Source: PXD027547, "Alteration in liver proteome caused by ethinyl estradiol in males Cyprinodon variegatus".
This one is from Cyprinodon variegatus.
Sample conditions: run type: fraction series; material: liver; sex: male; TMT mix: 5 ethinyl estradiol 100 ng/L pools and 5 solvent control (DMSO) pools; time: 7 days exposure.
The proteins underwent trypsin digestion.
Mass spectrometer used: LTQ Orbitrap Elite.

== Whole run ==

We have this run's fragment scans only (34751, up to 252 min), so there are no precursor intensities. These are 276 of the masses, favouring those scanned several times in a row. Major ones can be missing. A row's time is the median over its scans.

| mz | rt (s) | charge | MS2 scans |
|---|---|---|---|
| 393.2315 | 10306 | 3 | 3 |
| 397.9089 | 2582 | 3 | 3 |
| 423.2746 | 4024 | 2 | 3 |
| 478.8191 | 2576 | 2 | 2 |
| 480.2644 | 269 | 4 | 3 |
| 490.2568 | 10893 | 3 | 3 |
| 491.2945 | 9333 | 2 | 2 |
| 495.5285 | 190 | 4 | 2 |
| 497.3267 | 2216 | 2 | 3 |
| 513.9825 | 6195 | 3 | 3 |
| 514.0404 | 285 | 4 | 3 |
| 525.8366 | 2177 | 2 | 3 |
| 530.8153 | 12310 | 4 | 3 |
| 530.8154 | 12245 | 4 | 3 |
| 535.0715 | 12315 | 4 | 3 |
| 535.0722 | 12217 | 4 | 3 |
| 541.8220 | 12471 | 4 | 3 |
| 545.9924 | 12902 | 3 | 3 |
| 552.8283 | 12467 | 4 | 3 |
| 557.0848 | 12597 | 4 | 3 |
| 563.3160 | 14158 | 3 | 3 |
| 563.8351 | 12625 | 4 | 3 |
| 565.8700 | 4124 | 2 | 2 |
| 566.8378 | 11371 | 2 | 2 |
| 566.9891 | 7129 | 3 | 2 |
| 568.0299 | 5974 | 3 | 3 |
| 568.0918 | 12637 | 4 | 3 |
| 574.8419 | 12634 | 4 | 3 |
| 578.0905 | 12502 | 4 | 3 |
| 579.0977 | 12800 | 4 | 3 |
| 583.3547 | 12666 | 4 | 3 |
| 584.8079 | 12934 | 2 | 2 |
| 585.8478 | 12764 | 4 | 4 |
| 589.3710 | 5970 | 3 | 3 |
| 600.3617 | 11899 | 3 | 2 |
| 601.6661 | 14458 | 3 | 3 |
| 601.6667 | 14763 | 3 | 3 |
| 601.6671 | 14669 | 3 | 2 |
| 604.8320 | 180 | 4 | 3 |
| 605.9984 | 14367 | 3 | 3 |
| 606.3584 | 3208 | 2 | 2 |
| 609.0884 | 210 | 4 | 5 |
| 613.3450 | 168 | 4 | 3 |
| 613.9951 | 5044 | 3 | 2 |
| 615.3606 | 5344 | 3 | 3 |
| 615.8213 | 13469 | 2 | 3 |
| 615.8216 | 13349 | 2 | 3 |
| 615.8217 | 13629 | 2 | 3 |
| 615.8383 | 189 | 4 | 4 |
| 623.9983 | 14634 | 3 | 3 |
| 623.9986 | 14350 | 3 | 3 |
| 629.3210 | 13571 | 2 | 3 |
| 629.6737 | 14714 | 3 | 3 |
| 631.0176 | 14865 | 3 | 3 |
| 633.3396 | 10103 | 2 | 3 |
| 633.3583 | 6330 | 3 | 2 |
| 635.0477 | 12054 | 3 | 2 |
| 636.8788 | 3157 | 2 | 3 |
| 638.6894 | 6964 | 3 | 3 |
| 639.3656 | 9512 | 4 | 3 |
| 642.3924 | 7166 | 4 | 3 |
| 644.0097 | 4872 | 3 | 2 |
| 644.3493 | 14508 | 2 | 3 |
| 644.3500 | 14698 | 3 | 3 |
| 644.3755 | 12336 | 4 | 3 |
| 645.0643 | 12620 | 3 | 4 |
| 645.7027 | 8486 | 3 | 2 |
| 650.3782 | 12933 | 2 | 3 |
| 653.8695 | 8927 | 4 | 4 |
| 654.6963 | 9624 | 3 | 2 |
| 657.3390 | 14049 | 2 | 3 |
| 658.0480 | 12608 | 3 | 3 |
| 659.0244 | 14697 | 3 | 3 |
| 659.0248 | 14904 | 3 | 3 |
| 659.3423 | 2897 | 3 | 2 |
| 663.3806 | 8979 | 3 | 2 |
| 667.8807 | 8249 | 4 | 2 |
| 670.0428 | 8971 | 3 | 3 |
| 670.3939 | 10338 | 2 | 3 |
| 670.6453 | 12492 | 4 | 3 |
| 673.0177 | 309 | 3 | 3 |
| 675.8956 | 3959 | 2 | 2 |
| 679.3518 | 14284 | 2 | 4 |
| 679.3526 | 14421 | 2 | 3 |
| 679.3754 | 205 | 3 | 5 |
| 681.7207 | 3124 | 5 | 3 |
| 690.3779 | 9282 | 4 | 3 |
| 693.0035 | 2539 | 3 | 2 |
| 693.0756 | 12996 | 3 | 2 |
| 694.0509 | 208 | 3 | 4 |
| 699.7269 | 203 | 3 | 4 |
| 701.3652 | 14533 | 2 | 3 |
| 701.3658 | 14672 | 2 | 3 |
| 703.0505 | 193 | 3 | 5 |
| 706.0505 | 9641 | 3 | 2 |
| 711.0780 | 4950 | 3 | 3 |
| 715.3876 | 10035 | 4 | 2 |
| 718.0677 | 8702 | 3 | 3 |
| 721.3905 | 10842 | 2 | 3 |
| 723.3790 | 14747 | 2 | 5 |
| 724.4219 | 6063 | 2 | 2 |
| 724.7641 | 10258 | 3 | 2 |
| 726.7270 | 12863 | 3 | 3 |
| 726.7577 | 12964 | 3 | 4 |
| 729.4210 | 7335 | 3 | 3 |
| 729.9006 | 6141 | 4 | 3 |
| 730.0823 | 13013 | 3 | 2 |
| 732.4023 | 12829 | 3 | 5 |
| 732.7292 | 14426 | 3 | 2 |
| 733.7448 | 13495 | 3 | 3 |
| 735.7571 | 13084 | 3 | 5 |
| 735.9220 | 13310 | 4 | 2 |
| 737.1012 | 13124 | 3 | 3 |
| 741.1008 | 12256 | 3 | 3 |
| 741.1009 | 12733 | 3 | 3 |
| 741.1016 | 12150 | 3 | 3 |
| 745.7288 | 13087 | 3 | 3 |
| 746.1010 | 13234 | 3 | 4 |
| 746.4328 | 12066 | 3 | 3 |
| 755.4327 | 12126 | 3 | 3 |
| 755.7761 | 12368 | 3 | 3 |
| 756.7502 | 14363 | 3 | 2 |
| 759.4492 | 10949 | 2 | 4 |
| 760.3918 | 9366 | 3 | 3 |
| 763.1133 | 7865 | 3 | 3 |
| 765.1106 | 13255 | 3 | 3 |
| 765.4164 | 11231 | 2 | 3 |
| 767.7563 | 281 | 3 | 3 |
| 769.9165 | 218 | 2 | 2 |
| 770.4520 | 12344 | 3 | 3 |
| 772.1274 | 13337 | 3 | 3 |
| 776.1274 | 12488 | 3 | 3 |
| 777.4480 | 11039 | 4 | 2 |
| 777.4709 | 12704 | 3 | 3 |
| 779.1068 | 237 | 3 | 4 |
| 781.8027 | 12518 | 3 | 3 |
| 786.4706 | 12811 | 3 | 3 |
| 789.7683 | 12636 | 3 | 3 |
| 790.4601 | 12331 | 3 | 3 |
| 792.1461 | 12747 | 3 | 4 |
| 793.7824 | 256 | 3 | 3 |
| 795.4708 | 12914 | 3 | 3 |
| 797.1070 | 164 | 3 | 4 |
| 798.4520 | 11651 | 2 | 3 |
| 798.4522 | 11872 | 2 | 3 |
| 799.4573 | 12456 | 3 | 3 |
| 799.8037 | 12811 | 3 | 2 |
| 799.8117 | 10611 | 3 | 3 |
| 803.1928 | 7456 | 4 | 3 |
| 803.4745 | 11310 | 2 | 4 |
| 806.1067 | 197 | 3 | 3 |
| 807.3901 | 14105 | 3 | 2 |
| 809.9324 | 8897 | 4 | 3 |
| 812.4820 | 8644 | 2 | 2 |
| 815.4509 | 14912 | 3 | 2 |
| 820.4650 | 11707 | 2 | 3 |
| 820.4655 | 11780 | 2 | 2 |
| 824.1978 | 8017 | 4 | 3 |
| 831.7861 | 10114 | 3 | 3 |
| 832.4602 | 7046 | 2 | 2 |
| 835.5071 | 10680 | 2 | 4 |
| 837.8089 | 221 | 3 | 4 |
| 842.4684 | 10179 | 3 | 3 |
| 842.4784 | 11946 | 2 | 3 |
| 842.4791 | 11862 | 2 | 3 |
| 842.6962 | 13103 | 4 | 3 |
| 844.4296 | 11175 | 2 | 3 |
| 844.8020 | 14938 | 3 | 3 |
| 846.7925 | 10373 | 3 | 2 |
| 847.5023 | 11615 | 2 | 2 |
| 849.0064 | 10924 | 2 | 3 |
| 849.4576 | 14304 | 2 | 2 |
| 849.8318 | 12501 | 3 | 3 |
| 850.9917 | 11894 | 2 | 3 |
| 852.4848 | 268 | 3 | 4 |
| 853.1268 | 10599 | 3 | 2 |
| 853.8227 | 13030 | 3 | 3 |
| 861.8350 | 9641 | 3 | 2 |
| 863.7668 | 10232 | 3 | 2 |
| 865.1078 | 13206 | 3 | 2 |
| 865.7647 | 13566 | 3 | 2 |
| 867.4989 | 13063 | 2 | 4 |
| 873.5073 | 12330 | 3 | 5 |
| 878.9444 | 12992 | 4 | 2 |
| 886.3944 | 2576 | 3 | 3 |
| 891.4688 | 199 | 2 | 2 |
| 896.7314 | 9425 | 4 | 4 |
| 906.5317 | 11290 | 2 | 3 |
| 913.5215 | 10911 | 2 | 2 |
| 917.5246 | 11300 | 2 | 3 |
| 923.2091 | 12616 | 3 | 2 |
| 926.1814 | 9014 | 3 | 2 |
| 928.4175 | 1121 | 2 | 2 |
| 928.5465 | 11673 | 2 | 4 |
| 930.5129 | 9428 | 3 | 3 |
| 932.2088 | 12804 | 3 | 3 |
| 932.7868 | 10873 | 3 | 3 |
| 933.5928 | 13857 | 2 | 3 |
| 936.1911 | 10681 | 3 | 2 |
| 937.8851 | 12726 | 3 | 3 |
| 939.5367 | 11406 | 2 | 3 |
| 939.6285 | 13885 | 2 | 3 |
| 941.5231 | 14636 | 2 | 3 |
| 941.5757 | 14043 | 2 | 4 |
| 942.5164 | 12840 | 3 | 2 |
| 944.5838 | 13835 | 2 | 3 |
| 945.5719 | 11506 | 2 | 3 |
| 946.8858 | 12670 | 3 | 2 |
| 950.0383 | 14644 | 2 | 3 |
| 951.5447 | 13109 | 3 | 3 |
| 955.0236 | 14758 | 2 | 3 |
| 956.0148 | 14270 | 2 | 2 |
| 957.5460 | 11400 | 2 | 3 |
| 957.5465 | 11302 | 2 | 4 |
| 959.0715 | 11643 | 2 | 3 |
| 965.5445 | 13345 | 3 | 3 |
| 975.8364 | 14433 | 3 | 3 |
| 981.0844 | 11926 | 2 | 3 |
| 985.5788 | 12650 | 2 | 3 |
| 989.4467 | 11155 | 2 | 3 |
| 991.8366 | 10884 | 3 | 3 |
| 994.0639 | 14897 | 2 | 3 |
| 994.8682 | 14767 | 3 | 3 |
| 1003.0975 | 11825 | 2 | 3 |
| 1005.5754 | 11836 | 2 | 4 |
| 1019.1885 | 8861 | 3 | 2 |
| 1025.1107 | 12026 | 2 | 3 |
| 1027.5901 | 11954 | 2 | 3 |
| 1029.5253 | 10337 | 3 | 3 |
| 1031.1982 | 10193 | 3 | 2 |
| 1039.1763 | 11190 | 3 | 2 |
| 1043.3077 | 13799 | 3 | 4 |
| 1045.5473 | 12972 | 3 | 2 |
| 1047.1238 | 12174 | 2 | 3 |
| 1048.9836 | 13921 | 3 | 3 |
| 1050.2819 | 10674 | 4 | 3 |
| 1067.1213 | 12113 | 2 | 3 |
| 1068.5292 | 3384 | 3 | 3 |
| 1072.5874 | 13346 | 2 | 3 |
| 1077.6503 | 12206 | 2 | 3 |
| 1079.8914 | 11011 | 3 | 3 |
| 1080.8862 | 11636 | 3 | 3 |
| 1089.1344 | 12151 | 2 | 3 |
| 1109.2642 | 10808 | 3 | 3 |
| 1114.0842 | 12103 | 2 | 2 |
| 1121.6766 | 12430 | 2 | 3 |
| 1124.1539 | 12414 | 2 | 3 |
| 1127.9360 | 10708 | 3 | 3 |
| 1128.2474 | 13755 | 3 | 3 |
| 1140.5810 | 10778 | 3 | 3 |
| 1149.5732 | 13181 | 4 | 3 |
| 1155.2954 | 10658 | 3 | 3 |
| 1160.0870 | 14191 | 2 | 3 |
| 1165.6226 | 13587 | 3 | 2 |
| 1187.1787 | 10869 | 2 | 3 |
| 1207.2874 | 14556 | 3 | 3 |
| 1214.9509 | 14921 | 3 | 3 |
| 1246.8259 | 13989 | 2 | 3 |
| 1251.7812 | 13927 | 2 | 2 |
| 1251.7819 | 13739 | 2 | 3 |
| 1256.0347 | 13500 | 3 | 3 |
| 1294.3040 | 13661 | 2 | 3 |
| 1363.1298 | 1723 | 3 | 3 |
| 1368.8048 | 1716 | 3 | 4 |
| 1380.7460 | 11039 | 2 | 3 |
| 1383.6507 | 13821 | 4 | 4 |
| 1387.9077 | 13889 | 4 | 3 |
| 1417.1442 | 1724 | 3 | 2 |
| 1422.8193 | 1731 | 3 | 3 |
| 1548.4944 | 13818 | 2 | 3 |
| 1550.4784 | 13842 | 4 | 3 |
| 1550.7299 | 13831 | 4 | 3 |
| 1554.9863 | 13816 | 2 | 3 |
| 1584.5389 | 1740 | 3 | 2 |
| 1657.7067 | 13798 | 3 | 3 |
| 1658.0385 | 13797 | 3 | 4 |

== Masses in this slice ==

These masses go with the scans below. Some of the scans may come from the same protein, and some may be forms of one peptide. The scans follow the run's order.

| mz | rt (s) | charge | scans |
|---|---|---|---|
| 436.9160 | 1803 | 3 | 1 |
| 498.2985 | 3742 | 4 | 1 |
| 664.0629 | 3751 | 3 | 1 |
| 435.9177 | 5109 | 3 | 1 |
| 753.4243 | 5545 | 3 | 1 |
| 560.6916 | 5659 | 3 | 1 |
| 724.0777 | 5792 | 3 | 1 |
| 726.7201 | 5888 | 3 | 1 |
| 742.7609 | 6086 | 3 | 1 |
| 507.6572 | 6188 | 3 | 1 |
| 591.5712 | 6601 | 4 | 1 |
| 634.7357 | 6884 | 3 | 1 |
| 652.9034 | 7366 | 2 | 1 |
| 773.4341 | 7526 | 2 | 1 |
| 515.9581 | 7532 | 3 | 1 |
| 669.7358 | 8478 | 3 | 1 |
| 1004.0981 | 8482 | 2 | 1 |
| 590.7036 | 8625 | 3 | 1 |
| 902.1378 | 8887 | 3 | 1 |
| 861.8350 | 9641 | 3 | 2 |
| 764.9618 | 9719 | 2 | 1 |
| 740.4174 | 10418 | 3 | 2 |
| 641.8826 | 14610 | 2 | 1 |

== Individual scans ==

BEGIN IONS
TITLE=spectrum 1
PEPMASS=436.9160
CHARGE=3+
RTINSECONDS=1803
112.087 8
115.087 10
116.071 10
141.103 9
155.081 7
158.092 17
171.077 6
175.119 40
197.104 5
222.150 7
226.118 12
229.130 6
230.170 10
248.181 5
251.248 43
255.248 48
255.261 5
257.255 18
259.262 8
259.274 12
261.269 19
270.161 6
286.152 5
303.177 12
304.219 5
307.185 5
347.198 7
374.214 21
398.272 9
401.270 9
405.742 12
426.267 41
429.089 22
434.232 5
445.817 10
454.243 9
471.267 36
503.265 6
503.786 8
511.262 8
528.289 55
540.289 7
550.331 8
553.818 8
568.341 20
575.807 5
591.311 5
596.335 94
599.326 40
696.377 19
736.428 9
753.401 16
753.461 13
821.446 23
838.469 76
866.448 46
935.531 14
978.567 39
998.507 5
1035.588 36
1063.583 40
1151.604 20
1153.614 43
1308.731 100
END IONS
Ion assignments:
112.087,imm(R-NH3)
158.092,y1-NH3
175.119,y1
222.150,b2^2
229.130,y2-NH3
230.170,cleaved tag
286.152,y3-NH3
303.177,y3
426.267,b2-NH3
503.265,y11-NH3^2
503.786,b9^2
866.448,y10
1035.588,a10
1063.583,b10
1308.731,precursor
Peptide matches:
1. (+229.16)-GRPGPAGPSGAR | 90%
Protein: Collagen, type I, alpha 1b (A0A3Q2E2Q0)

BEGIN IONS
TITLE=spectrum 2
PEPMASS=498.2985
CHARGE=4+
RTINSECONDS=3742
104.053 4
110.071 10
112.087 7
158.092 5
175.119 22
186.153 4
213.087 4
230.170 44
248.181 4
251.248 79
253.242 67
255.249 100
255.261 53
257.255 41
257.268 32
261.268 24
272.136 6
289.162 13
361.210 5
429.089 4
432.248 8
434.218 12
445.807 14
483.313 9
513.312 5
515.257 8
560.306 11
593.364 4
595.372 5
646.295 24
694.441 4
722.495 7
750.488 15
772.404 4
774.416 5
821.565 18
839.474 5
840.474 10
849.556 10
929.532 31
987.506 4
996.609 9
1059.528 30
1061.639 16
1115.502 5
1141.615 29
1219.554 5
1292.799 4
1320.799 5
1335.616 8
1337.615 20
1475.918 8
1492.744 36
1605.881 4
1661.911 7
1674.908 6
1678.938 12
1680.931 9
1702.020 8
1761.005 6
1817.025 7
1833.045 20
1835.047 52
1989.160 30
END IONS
Ion assignments:
112.087,imm(R-NH3)
158.092,y1-NH3
175.119,y1
230.170,cleaved tag
272.136,y2-NH3
289.162,y2
515.257,y4
722.495,a2
750.488,b2
821.565,a3
849.556,b3
929.532,y6
1061.639,b5
1141.615,y8
1475.918,b7
1702.020,b9
Peptide matches:
1. (+229.16)-YK(+229.16)VPDGK(+229.16)PENR | 99%
Protein: inorganic diphosphatase (A0A3Q2E7E2)

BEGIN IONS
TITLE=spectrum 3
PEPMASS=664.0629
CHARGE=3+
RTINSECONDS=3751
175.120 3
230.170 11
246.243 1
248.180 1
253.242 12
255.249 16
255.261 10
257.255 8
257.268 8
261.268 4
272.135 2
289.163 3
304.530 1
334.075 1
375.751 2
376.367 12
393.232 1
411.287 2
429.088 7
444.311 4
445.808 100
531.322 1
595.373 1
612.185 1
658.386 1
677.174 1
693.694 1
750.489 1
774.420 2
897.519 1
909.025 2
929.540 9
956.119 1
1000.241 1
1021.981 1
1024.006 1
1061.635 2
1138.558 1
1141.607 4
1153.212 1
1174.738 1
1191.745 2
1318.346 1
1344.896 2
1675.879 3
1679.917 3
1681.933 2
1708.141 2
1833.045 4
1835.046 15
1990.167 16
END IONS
The same neutral mass as scan 2, in a different charge state and at about the same time. Shared peaks include that scan's b2, b5, y1, y2, y6 and y8.
Ion assignments:
175.120,y1
230.170,cleaved tag
272.135,y2-NH3
289.163,y2
375.751,b2^2
393.232,b1
531.322,b5^2
658.386,precursor-NH3^3
750.489,b2
929.540,y6
1061.635,b5
1141.607,y8
1990.167,precursor
Peptide matches:
1. (+229.16)-YK(+229.16)VPDGK(+229.16)PENR | 90%
Protein: inorganic diphosphatase (A0A3Q2E7E2)

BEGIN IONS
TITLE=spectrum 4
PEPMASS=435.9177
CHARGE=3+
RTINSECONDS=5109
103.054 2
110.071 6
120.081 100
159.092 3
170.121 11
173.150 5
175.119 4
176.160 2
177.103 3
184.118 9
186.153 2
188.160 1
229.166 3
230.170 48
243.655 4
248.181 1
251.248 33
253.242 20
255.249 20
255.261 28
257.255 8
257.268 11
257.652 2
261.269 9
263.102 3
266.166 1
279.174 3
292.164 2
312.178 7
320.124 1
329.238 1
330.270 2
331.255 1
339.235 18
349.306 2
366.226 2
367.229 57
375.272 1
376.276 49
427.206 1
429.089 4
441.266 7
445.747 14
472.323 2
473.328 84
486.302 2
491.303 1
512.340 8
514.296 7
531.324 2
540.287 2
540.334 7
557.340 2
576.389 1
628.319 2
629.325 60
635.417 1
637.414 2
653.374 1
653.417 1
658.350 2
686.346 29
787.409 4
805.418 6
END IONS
Ion assignments:
110.071,imm(H)
120.081,imm(F)
184.118,b1^2
230.170,cleaved tag
257.652,b2^2
263.102,internal-FD
320.124,internal-FDG
339.235,a1
367.229,b1
376.276,y1
473.328,y2
486.302,a2
514.296,b2
629.325,b3
653.374,precursor^2
658.350,a4
686.346,b4
Peptide matches:
1. (+229.16)-HFDGFPK(+229.16) | 95%
Protein: Prostaglandin reductase 1 (A0A3Q2D1W3)

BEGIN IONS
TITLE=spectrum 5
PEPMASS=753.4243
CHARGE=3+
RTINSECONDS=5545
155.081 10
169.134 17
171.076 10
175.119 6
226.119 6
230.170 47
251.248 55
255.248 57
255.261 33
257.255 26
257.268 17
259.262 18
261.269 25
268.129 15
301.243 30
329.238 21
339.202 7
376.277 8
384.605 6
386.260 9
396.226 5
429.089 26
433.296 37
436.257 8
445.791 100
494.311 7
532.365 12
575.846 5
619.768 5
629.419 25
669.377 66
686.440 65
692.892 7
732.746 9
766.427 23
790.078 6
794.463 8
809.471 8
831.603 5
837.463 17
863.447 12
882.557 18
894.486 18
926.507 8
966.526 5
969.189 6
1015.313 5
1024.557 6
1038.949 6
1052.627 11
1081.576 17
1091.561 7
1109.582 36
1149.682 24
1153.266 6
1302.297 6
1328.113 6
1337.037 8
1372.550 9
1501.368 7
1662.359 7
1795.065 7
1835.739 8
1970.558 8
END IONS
Ion assignments:
226.119,internal-GPA
230.170,cleaved tag
268.129,internal-P(+15.99)GP
301.243,a1
329.238,b1
376.277,y1
386.260,b2
433.296,y2
532.365,y3
629.419,y4
669.377,b5
686.440,y5
766.427,b6
809.471,a7
837.463,b7
882.557,y7
894.486,b8
1052.627,y9
1081.576,a11
1091.561,b11-H2O
1109.582,b11
1149.682,y10
Peptide matches:
1. (+229.16)-VGP(+15.99)P(+15.99)GPAGASGPP(+15.99)GPVGPVGK(+229.16) | 70%
Protein: Collagen, type I, alpha 1b (A0A3Q2E2Q0), if the peptide is right

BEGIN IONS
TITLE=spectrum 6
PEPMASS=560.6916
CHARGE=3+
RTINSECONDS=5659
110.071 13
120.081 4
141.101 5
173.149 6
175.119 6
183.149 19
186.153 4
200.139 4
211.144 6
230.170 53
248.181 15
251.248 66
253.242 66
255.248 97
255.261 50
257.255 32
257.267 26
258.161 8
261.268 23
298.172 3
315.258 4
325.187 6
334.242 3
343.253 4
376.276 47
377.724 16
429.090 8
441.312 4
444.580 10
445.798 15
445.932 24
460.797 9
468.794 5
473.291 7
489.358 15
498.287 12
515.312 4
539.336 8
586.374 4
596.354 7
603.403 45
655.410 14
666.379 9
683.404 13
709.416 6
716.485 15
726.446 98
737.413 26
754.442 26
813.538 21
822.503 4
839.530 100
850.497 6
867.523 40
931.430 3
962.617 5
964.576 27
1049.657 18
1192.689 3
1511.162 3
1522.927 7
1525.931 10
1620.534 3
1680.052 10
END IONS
Ion assignments:
230.170,cleaved tag
258.161,b2^2
298.172,b3-NH3^2
325.187,internal-PIN
376.276,y1
377.724,b5^2
489.358,y2
498.287,b2-NH3
515.312,b2
539.336,b8^2
586.374,y3-NH3
596.354,b9^2
603.403,y3
655.410,a4
666.379,b4-NH3
683.404,b4
716.485,y4
726.446,a5
737.413,b5-NH3
754.442,b5
813.538,y5
839.530,a6
850.497,b6-NH3
867.523,b6
964.576,b7
1680.052,precursor
Peptide matches:
1. (+229.16)-ERPAAIPINIK(+229.16) | 98%
Protein: non-specific serine/threonine protein kinase (A0A3Q2DLC3)

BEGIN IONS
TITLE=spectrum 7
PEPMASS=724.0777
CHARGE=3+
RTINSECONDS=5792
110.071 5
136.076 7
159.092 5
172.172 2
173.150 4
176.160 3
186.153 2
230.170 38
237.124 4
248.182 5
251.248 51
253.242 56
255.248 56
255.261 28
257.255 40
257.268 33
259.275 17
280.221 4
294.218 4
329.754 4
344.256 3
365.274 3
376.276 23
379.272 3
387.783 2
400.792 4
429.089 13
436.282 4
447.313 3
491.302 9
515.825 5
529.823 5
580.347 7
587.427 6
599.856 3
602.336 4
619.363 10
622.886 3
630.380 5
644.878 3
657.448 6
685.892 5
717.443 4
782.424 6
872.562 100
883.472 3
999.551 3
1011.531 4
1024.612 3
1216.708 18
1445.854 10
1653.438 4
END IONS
Ion assignments:
136.076,imm(Y)
159.092,imm(W)
230.170,cleaved tag
294.218,b1^2
376.276,y1
379.272,b3^2
491.302,y2
529.823,b5^2
580.347,b6^2
587.427,b1
599.856,b7-H2O^2
602.336,y3-NH3
619.363,y3
685.892,b9-H2O^2
782.424,y4
872.562,b4
883.472,y5
1011.531,y7
1216.708,b7
Peptide matches:
1. (+229.16)-K(+229.16)VADWTGATYQDK(+229.16) | 99%
Protein: Eukaryotic translation initiation factor 3 subunit D (EIF3D, A0A3Q2C8L4)

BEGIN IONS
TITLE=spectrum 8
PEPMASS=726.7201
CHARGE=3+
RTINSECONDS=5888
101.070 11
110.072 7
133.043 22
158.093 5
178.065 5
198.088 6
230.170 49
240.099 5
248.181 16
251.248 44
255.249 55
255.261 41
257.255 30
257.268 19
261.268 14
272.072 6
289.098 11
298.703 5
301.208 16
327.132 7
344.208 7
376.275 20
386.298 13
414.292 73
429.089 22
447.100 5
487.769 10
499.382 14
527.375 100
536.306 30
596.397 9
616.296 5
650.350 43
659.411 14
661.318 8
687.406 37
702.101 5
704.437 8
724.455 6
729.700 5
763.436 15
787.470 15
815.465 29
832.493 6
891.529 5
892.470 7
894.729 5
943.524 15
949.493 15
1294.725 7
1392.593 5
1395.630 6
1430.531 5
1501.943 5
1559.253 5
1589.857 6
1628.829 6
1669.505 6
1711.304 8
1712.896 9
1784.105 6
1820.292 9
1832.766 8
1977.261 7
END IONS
Ion assignments:
101.070,imm(Q)
133.043,imm(C(cam))
230.170,cleaved tag
289.098,internal-C(+57.02)Q
301.208,b1
376.275,y1
386.298,a2
414.292,b2
499.382,a3
527.375,b3
536.306,y2
650.350,y3
659.411,a4
687.406,b4
763.436,y4
787.470,a5
815.465,b5
892.470,y5
943.524,b6
949.493,y6
Peptide matches:
1. (+229.16)-ALIC(+57.02)QQTNAGELNC(+57.02)K(+229.16) | 99%
Protein: inorganic diphosphatase (A0A3Q2E7E2)

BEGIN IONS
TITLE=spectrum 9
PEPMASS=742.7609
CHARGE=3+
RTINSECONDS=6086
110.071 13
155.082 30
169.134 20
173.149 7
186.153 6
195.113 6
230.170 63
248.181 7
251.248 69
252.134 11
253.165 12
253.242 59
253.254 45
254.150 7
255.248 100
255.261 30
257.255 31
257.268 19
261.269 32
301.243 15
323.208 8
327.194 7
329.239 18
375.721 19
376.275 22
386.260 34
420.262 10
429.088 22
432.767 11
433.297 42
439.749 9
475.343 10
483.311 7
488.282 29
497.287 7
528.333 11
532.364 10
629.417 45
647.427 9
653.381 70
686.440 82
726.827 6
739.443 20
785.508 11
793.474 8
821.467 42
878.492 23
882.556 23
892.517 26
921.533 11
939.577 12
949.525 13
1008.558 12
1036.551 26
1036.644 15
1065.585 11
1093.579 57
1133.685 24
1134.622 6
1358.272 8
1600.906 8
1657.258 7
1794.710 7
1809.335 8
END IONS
Ion assignments:
155.082,internal-GP
195.113,internal-PP
230.170,cleaved tag
252.134,internal-GPP
254.150,internal-GPV
301.243,a1
329.239,b1
376.275,y1
386.260,b2
433.297,y2
483.311,b3
532.364,y3
629.417,y4
653.381,b5
686.440,y5
785.508,y6
793.474,a7
821.467,b7
878.492,b8
882.556,y7
921.533,a9
939.577,y8
949.525,b9
1036.551,b10
1036.644,y9
1065.585,a11
1093.579,b11
1133.685,y10
Peptide matches:
1. (+229.16)-VGPP(+15.99)GPAGASGPPGPVGPVGK(+229.16) | 75%
Protein: Collagen, type I, alpha 1b (A0A3Q2E2Q0), if the peptide is right

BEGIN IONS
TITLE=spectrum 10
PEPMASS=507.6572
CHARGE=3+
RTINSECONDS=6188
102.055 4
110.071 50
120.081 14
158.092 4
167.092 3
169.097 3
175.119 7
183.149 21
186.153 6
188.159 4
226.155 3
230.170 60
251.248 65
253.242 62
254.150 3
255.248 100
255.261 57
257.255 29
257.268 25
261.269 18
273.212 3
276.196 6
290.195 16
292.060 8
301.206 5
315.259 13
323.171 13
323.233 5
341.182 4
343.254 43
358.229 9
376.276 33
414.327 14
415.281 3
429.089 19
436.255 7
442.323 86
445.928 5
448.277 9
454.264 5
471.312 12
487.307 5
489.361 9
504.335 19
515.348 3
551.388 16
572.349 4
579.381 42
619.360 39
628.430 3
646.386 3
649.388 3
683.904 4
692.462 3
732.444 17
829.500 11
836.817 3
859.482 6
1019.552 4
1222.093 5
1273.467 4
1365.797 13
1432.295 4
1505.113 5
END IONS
Ion assignments:
110.071,imm(H)
230.170,cleaved tag
290.195,b3^2
315.259,a1
343.254,b1
376.276,y1
414.327,a2
442.323,b2
487.307,y2-NH3
504.335,y2
551.388,a3
579.381,b3
619.360,y3
692.462,b4
732.444,y4
829.500,y5
Peptide matches:
1. (+229.16)-LVHIPLDQK(+229.16) | 99%
Protein: sphinganine-1-phosphate aldolase (A0A3Q2CG36)

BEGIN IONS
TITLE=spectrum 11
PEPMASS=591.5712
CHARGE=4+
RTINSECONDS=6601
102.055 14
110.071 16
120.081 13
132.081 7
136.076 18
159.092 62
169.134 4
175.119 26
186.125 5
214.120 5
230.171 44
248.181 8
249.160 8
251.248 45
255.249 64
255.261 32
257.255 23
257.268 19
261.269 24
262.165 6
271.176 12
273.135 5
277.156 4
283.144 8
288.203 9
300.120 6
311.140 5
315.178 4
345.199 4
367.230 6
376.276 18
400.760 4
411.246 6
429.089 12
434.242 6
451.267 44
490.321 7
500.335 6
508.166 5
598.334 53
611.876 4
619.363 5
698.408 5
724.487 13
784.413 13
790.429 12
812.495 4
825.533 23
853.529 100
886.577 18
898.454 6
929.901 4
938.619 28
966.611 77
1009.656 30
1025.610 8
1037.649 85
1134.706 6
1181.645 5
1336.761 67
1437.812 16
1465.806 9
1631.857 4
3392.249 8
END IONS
Ion assignments:
102.055,imm(E)
110.071,imm(H)
120.081,imm(F)
136.076,imm(Y)
159.092,imm(W)
175.119,y1
230.171,cleaved tag
249.160,internal-YI-CO
271.176,y2-NH3
277.156,internal-YI
283.144,internal-FY-CO
288.203,y2
300.120,internal-PSD
311.140,internal-FY
367.230,b1
434.242,y3-NH3
451.267,y3
598.334,y4
724.487,b2
784.413,y5
790.429,b10^2
825.533,a3
853.529,b3
898.454,y6
938.619,a4
966.611,b4
1009.656,a5
1037.649,b5
1134.706,b6
1336.761,b8
1437.812,a9
1465.806,b9
Peptide matches:
1. (+229.16)-HK(+229.16)ELAPSDENWFYIR | 99%
Protein: Small ribosomal subunit protein eS19 (A0A3Q2EAQ2)

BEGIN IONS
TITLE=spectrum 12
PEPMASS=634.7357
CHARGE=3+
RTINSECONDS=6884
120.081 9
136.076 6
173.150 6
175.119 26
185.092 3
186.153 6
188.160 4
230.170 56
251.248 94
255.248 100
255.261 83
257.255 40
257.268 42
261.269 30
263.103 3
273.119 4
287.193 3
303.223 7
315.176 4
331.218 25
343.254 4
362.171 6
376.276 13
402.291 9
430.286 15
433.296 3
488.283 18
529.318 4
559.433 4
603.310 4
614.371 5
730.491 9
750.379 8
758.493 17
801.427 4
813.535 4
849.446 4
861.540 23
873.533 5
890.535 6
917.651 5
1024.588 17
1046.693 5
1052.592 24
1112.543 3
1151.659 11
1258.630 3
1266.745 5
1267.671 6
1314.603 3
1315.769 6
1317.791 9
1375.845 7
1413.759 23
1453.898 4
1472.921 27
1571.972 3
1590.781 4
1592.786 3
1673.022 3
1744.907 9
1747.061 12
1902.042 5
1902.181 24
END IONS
Ion assignments:
230.170,cleaved tag
303.223,a1
331.218,b1
376.276,y1
402.291,a2
430.286,b2
614.371,b4
917.651,y4
1046.693,y5
1151.659,b9-H2O
1375.845,y8
1472.921,y9
1571.972,y10
1902.181,precursor
Peptide matches:
1. (+229.16)-TVPSLEEALK(+229.16)K(+229.16) | 90%
Protein: Prostaglandin reductase 1 (A0A3Q2D1W3)

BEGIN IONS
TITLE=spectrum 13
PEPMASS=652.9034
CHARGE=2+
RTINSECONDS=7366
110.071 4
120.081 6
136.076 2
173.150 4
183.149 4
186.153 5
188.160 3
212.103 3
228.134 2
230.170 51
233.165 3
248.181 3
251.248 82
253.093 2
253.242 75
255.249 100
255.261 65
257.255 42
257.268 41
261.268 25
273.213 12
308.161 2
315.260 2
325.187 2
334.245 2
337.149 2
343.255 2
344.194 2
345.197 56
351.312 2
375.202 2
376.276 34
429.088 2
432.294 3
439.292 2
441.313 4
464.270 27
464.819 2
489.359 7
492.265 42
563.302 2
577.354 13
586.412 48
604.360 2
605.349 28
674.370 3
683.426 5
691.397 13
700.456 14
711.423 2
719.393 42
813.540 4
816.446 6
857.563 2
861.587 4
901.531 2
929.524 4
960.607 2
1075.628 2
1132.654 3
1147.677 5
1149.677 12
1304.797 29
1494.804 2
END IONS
Ion assignments:
120.081,imm(F)
230.170,cleaved tag
325.187,internal-LNP
345.197,b1
375.202,internal-FLN
376.276,y1
464.270,a2
489.359,y2
492.265,b2
577.354,a3
586.412,y3
605.349,b3
683.426,y4-NH3
691.397,a4
700.456,y4
719.393,b4
813.540,y5
816.446,b5
901.531,a6
929.524,b6
960.607,y6
1304.797,precursor
Peptide matches:
1. (+229.16)-DFLNPIK(+229.16) | 99%
Protein: inorganic diphosphatase (A0A3Q2E7E2)

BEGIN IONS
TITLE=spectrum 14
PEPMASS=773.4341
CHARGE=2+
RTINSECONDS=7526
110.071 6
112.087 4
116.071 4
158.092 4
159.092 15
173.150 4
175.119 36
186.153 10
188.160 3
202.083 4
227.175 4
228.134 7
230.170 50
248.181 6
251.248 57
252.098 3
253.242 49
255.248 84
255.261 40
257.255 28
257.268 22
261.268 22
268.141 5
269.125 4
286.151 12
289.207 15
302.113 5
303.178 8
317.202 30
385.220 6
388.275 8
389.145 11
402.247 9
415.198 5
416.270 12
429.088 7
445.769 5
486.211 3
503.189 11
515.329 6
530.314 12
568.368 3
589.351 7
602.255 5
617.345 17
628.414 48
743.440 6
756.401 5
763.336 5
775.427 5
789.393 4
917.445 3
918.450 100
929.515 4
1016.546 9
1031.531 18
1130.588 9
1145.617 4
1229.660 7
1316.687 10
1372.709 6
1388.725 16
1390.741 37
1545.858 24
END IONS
Ion assignments:
112.087,imm(R-NH3)
158.092,y1-NH3
159.092,imm(W)
175.119,y1
230.170,cleaved tag
286.151,y2-NH3
289.207,a1
303.178,y2
317.202,b1
385.220,y3-NH3
388.275,a2
389.145,internal-SWD
402.247,y3
415.198,internal-WDI
416.270,b2
503.189,internal-NSWD
515.329,y4
530.314,b3
589.351,a4
617.345,b4
628.414,y5
743.440,y6
918.450,b6
929.515,y7
1016.546,y8
1031.531,b7
1130.588,y9
1229.660,y10
1545.858,precursor
Peptide matches:
1. (+229.16)-SVNSWDIIVQR | 99%
Protein: Eukaryotic translation initiation factor 3 subunit D (EIF3D, A0A3Q2C8L4)

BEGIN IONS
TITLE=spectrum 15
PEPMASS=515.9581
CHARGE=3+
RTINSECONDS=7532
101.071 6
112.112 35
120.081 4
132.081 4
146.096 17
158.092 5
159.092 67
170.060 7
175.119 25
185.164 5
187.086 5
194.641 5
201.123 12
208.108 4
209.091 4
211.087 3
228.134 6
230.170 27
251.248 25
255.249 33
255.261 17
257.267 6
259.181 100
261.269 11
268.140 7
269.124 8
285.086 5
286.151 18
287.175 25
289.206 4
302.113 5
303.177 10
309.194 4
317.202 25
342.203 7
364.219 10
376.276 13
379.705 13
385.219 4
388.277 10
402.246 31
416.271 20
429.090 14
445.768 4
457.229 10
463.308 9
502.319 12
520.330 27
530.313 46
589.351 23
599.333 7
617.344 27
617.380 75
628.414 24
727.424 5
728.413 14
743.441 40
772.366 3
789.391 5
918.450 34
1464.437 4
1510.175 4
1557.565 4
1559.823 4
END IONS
Same neutral mass as scan 14, at another charge and at about the same time. Shared peaks include scan 14's b3, b4, b6, y1, y2, y3, y5 and y6.
Ion assignments:
101.071,imm(Q)
158.092,y1-NH3
159.092,imm(W)
175.119,y1
230.170,cleaved tag
286.151,y2-NH3
289.206,a1
303.177,y2
317.202,b1
342.203,internal-DII
385.219,y3-NH3
388.277,a2
402.246,y3
416.271,b2
502.319,a3
530.313,b3
589.351,a4
599.333,b4-H2O
617.344,b4
628.414,y5
743.441,y6
918.450,b6
Peptide matches:
1. (+229.16)-SVNSWDIIVQR | 99%
Protein: Eukaryotic translation initiation factor 3 subunit D (EIF3D, A0A3Q2C8L4)

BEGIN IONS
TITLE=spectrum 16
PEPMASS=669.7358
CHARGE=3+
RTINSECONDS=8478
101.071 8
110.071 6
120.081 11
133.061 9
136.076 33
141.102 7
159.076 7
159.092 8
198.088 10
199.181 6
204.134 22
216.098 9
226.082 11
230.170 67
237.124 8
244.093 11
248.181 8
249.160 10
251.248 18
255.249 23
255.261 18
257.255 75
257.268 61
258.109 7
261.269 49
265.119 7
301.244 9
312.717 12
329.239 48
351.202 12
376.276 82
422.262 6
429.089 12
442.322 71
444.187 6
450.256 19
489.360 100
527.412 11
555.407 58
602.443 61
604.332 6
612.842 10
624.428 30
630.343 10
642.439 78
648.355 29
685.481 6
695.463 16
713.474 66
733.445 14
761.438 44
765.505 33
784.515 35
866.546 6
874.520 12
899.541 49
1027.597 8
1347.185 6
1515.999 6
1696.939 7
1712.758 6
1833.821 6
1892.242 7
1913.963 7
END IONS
Ion assignments:
101.071,imm(Q)
136.076,imm(Y)
159.076,internal-SA
198.088,internal-NT-H2O
216.098,internal-NT
230.170,cleaved tag
237.124,internal-TY-CO
244.093,internal-DQ
258.109,internal-AAD
265.119,internal-TY
301.244,a1
329.239,b1
376.276,y1
442.322,b2
489.360,y2
527.412,a3
555.407,b3
602.443,y3
624.428,b4-H2O
642.439,b4
685.481,a5
695.463,b5-H2O
713.474,b5
765.505,y4
784.515,b6
899.541,b7
1027.597,b8
Peptide matches:
1. (+229.16)-VLISAADQNTYILK(+229.16) | 99%
Protein: Vitellogenin domain-containing protein (A0A3Q2FF28)

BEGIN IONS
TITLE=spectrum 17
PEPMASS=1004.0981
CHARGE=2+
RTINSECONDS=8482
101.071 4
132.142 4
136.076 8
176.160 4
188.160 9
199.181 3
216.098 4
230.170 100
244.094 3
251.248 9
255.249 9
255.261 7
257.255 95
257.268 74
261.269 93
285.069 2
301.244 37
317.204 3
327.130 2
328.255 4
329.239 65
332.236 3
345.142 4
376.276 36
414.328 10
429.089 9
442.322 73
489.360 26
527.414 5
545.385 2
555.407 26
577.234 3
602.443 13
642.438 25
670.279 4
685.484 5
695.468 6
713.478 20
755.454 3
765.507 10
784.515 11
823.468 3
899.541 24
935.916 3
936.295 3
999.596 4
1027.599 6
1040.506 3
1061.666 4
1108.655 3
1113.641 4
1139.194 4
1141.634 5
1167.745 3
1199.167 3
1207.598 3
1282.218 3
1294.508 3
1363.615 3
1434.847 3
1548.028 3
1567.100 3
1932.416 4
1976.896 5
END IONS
The same neutral mass as scan 16, at another charge and at about the same time. Recurring here: scan 16's b5, b6, b7, b8, y1, y2, y3 and y4.
Ion assignments:
101.071,imm(Q)
136.076,imm(Y)
216.098,internal-NT
230.170,cleaved tag
244.094,internal-DQ
301.244,a1
329.239,b1
345.142,internal-SAAD
376.276,y1
414.328,a2
442.322,b2
489.360,y2
527.414,a3
555.407,b3
602.443,y3
642.438,b4
685.484,a5
695.468,b5-H2O
713.478,b5
765.507,y4
784.515,b6
899.541,b7
1027.599,b8
1108.655,y7
1113.641,a9
1141.634,b9
Peptide matches:
1. (+229.16)-VLISAADQNTYILK(+229.16) | 99%
Protein: Vitellogenin domain-containing protein (A0A3Q2FF28)

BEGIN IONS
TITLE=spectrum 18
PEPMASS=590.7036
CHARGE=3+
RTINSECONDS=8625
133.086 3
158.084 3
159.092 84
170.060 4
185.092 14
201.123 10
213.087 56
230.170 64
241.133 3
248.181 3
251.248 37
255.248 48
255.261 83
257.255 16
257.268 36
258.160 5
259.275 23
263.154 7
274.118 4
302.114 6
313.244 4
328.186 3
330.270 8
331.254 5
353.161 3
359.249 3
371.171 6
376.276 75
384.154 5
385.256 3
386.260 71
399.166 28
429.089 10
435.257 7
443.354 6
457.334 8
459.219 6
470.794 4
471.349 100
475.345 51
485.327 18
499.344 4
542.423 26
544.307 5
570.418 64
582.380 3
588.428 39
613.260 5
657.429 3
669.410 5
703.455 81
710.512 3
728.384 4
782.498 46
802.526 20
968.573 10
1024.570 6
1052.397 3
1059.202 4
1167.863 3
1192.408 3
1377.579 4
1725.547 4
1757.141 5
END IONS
Ion assignments:
159.092,imm(W)
185.092,internal-PD-CO
213.087,internal-PD
230.170,cleaved tag
274.118,internal-DW-CO
302.114,internal-DW
328.186,internal-VDL
359.249,y1-NH3
376.276,y1
399.166,internal-PDW
443.354,a2
457.334,y2-H2O
471.349,b2
475.345,y2
542.423,a3
570.418,b3
588.428,y3
613.260,internal-PDWVD
669.410,internal-K(+229.16)VPD
703.455,y4
782.498,b5
802.526,y5
968.573,b6
Peptide matches:
1. LK(+229.16)VPDWVDLVK(+229.16) | 99%
Protein: Small ribosomal subunit protein eS19 (A0A3Q2EAQ2)

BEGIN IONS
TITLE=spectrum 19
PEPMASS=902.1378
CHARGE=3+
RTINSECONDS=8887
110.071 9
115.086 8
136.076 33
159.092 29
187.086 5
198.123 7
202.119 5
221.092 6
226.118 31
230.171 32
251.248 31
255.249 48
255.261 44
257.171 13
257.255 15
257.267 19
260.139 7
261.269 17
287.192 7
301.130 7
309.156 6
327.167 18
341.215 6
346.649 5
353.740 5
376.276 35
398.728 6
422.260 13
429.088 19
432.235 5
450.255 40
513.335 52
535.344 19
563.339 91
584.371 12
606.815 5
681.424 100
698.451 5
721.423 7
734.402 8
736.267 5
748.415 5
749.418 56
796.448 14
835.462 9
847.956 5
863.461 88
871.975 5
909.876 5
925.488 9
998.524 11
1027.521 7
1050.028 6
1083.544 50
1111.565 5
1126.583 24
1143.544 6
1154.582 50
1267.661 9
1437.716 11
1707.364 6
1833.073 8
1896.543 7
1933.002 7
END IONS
Ion assignments:
110.071,imm(H)
136.076,imm(Y)
159.092,imm(W)
198.123,internal-PQ-CO
221.092,internal-YG
226.118,internal-PQ
230.171,cleaved tag
257.171,y2^2
287.192,b1
301.130,internal-WN
309.156,internal-PQT-H2O
327.167,internal-PQT
341.215,y4^2
376.276,y1
398.728,y5^2
422.260,a2
450.255,b2
513.335,y2
535.344,a3
563.339,b3
584.371,y3
606.815,y8^2
681.424,y4
721.423,a4
749.418,b4
796.448,y5
835.462,a5
863.461,b5
925.488,y6
1083.544,b7
1111.565,y7
1126.583,a8
1154.582,b8
1267.661,b9
Peptide matches:
1. (+229.16)-GYIWNYGAIPQTWEDPAHK(+229.16) | 99%
Protein: inorganic diphosphatase (A0A3Q2E7E2)

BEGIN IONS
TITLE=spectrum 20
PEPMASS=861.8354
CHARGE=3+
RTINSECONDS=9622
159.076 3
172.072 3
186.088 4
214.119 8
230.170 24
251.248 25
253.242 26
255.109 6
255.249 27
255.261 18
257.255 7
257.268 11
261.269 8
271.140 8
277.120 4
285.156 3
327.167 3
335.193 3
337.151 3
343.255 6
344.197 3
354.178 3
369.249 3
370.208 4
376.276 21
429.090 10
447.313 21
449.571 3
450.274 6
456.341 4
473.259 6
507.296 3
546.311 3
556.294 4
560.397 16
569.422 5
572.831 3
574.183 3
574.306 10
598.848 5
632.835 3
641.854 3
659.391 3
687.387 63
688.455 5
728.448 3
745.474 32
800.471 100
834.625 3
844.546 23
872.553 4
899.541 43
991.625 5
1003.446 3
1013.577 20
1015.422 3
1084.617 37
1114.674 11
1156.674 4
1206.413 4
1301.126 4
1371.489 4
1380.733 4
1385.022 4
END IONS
Ion assignments:
159.076,internal-AS
172.072,internal-GN
186.088,internal-NA
214.119,internal-VN
230.170,cleaved tag
271.140,internal-VGN
285.156,internal-VNA
370.208,internal-VGNV
376.276,y1
447.313,y2
473.259,b2
546.311,a3
556.294,b3-H2O
560.397,y3
574.306,b3
659.391,a4
687.387,b4
688.455,y4
728.448,y5-NH3
745.474,y5
800.471,b5
844.546,y6
899.541,b6
1013.577,b7
1084.617,b8
1114.674,y9
Peptide matches:
1. (+229.16)-NETLLVNASAGAVGNVVGQIAK(+229.16) | 99%
Protein: Prostaglandin reductase 1 (A0A3Q2D1W3)

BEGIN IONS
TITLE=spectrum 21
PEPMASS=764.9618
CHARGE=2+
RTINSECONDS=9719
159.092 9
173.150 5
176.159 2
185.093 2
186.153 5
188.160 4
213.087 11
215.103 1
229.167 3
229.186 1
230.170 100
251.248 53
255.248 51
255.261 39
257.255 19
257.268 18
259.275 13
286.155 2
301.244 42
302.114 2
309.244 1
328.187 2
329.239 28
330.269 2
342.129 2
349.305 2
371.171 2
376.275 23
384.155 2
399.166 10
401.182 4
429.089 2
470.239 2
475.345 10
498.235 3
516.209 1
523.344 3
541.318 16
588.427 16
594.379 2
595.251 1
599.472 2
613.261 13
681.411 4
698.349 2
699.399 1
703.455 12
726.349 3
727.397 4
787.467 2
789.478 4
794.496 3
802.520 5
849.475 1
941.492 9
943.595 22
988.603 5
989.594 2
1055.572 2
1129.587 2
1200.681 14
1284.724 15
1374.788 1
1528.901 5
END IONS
Against scan 18, this peptide measures about 241.18 Da lighter. Shared peaks include scan 18's y1, y2, y3, y4 and y5. Moved by the same mass: that scan's b3 to 329.239 (b1 here), b5 to 541.318 (b3 here), b6 to 727.397 (b4 here).
Ion assignments:
159.092,imm(W)
230.170,cleaved tag
301.244,a1
328.187,internal-VDL
329.239,b1
376.275,y1
399.166,internal-PDW
401.182,internal-DWV
475.345,y2
498.235,internal-PDWV
516.209,internal-DWVD
541.318,b3
588.427,y3
613.261,internal-PDWVD
699.399,a4
703.455,y4
726.349,internal-PDWVDL
727.397,b4
802.520,y5
941.492,b6
988.603,y6
1200.681,y8
Peptide matches:
1. (+229.16)-VPDWVDLVK(+229.16) | 99%
Protein: Small ribosomal subunit protein eS19 (A0A3Q2EAQ2)

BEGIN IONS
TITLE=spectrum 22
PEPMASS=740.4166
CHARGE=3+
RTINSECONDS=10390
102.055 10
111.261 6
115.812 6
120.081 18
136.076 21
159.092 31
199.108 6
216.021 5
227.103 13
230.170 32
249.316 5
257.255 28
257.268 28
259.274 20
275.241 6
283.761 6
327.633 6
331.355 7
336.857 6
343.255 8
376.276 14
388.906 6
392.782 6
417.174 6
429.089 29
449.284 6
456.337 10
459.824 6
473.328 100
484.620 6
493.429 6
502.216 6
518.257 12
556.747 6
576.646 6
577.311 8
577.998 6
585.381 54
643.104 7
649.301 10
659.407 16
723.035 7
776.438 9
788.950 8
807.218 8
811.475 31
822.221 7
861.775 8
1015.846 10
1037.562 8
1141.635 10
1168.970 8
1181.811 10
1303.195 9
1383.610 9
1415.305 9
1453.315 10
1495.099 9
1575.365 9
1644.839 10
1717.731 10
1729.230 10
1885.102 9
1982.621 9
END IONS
Ion assignments:
102.055,imm(E)
136.076,imm(Y)
159.092,imm(W)
230.170,cleaved tag
343.255,b1
376.276,y1
456.337,b2
473.328,y2
585.381,b3
659.407,y3
811.475,b5
Peptide matches:
1. (+229.16)-LLEPELSEYSGIWPK(+229.16) | 99%
Protein: Vitellogenin domain-containing protein (A0A3Q2FF28)

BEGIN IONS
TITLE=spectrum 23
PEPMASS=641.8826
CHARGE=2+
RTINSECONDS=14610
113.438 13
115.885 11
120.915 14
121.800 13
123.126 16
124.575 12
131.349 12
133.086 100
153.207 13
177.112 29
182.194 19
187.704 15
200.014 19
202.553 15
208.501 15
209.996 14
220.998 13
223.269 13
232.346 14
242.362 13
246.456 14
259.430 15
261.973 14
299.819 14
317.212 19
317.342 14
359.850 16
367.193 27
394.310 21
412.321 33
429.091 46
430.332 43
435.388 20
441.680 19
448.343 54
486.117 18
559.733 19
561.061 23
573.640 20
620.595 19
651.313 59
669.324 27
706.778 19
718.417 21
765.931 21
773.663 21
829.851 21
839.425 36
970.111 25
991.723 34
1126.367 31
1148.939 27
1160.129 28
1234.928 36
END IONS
Ion assignments: no ion series assigned
Peptide matches: not identified

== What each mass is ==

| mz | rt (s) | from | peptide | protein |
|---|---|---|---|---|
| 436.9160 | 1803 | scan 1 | (+229.16)-GRPGPAGPSGAR | Collagen, type I, alpha 1b (A0A3Q2E2Q0) |
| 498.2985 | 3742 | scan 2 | (+229.16)-YK(+229.16)VPDGK(+229.16)PENR | inorganic diphosphatase (A0A3Q2E7E2) |
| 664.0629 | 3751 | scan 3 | (+229.16)-YK(+229.16)VPDGK(+229.16)PENR | inorganic diphosphatase (A0A3Q2E7E2) |
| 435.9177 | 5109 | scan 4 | (+229.16)-HFDGFPK(+229.16) | Prostaglandin reductase 1 (A0A3Q2D1W3) |
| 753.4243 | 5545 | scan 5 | (+229.16)-VGP(+15.99)P(+15.99)GPAGASGPP(+15.99)GPVGPVGK(+229.16) (uncertain) | Collagen, type I, alpha 1b (A0A3Q2E2Q0), if the peptide is right |
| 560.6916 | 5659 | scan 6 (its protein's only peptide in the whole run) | (+229.16)-ERPAAIPINIK(+229.16) | non-specific serine/threonine protein kinase (A0A3Q2DLC3) (rests on one peptide) |
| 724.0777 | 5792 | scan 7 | (+229.16)-K(+229.16)VADWTGATYQDK(+229.16) | EIF3D |
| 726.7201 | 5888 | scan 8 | (+229.16)-ALIC(+57.02)QQTNAGELNC(+57.02)K(+229.16) | inorganic diphosphatase (A0A3Q2E7E2) |
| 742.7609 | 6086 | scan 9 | (+229.16)-VGPP(+15.99)GPAGASGPPGPVGPVGK(+229.16) (uncertain) | Collagen, type I, alpha 1b (A0A3Q2E2Q0), if the peptide is right |
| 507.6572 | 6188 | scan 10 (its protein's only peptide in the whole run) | (+229.16)-LVHIPLDQK(+229.16) | sphinganine-1-phosphate aldolase (A0A3Q2CG36) (rests on one peptide) |
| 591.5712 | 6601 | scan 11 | (+229.16)-HK(+229.16)ELAPSDENWFYIR | Small ribosomal subunit protein eS19 (A0A3Q2EAQ2) |
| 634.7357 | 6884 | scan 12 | (+229.16)-TVPSLEEALK(+229.16)K(+229.16) | Prostaglandin reductase 1 (A0A3Q2D1W3) |
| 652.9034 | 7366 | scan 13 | (+229.16)-DFLNPIK(+229.16) | inorganic diphosphatase (A0A3Q2E7E2) |
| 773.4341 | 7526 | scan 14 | (+229.16)-SVNSWDIIVQR | EIF3D |
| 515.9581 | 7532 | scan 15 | (+229.16)-SVNSWDIIVQR | EIF3D |
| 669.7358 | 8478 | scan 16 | (+229.16)-VLISAADQNTYILK(+229.16) | Vitellogenin domain-containing protein (A0A3Q2FF28) |
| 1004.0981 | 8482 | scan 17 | (+229.16)-VLISAADQNTYILK(+229.16) | Vitellogenin domain-containing protein (A0A3Q2FF28) |
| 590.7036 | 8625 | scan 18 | LK(+229.16)VPDWVDLVK(+229.16) | Small ribosomal subunit protein eS19 (A0A3Q2EAQ2) |
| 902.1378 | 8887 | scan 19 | (+229.16)-GYIWNYGAIPQTWEDPAHK(+229.16) | inorganic diphosphatase (A0A3Q2E7E2) |
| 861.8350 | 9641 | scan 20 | (+229.16)-NETLLVNASAGAVGNVVGQIAK(+229.16) | Prostaglandin reductase 1 (A0A3Q2D1W3) |
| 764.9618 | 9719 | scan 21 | (+229.16)-VPDWVDLVK(+229.16) | Small ribosomal subunit protein eS19 (A0A3Q2EAQ2) |
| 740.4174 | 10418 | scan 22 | (+229.16)-LLEPELSEYSGIWPK(+229.16) | Vitellogenin domain-containing protein (A0A3Q2FF28) |
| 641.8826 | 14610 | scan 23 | unknown | - |

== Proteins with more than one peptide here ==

- Scans 2, 3, 8, 13 and 19: 4 peptides of inorganic diphosphatase (A0A3Q2E7E2). These scans cover residues 98-104, 123-141, 227-237 and 263-277 of its 324 residues.
- Scans 4, 12 and 20: 3 peptides of Prostaglandin reductase 1 (A0A3Q2D1W3). These scans cover residues 12-18, 143-164 and 196-206 of its 329 residues.
- Scans 7, 14 and 15: 2 peptides of Eukaryotic translation initiation factor 3 subunit D (EIF3D, A0A3Q2C8L4). These scans cover residues 41-53 and 226-236 of its 507 residues.
- Scans 11, 18 and 21: 3 peptides of Small ribosomal subunit protein eS19 (A0A3Q2EAQ2). These scans cover residues 28-38 and 42-56 of its 146 residues.
- Scans 16, 17 and 22: 2 peptides of Vitellogenin domain-containing protein (A0A3Q2FF28). These scans cover residues 51-79 of its 110 residues.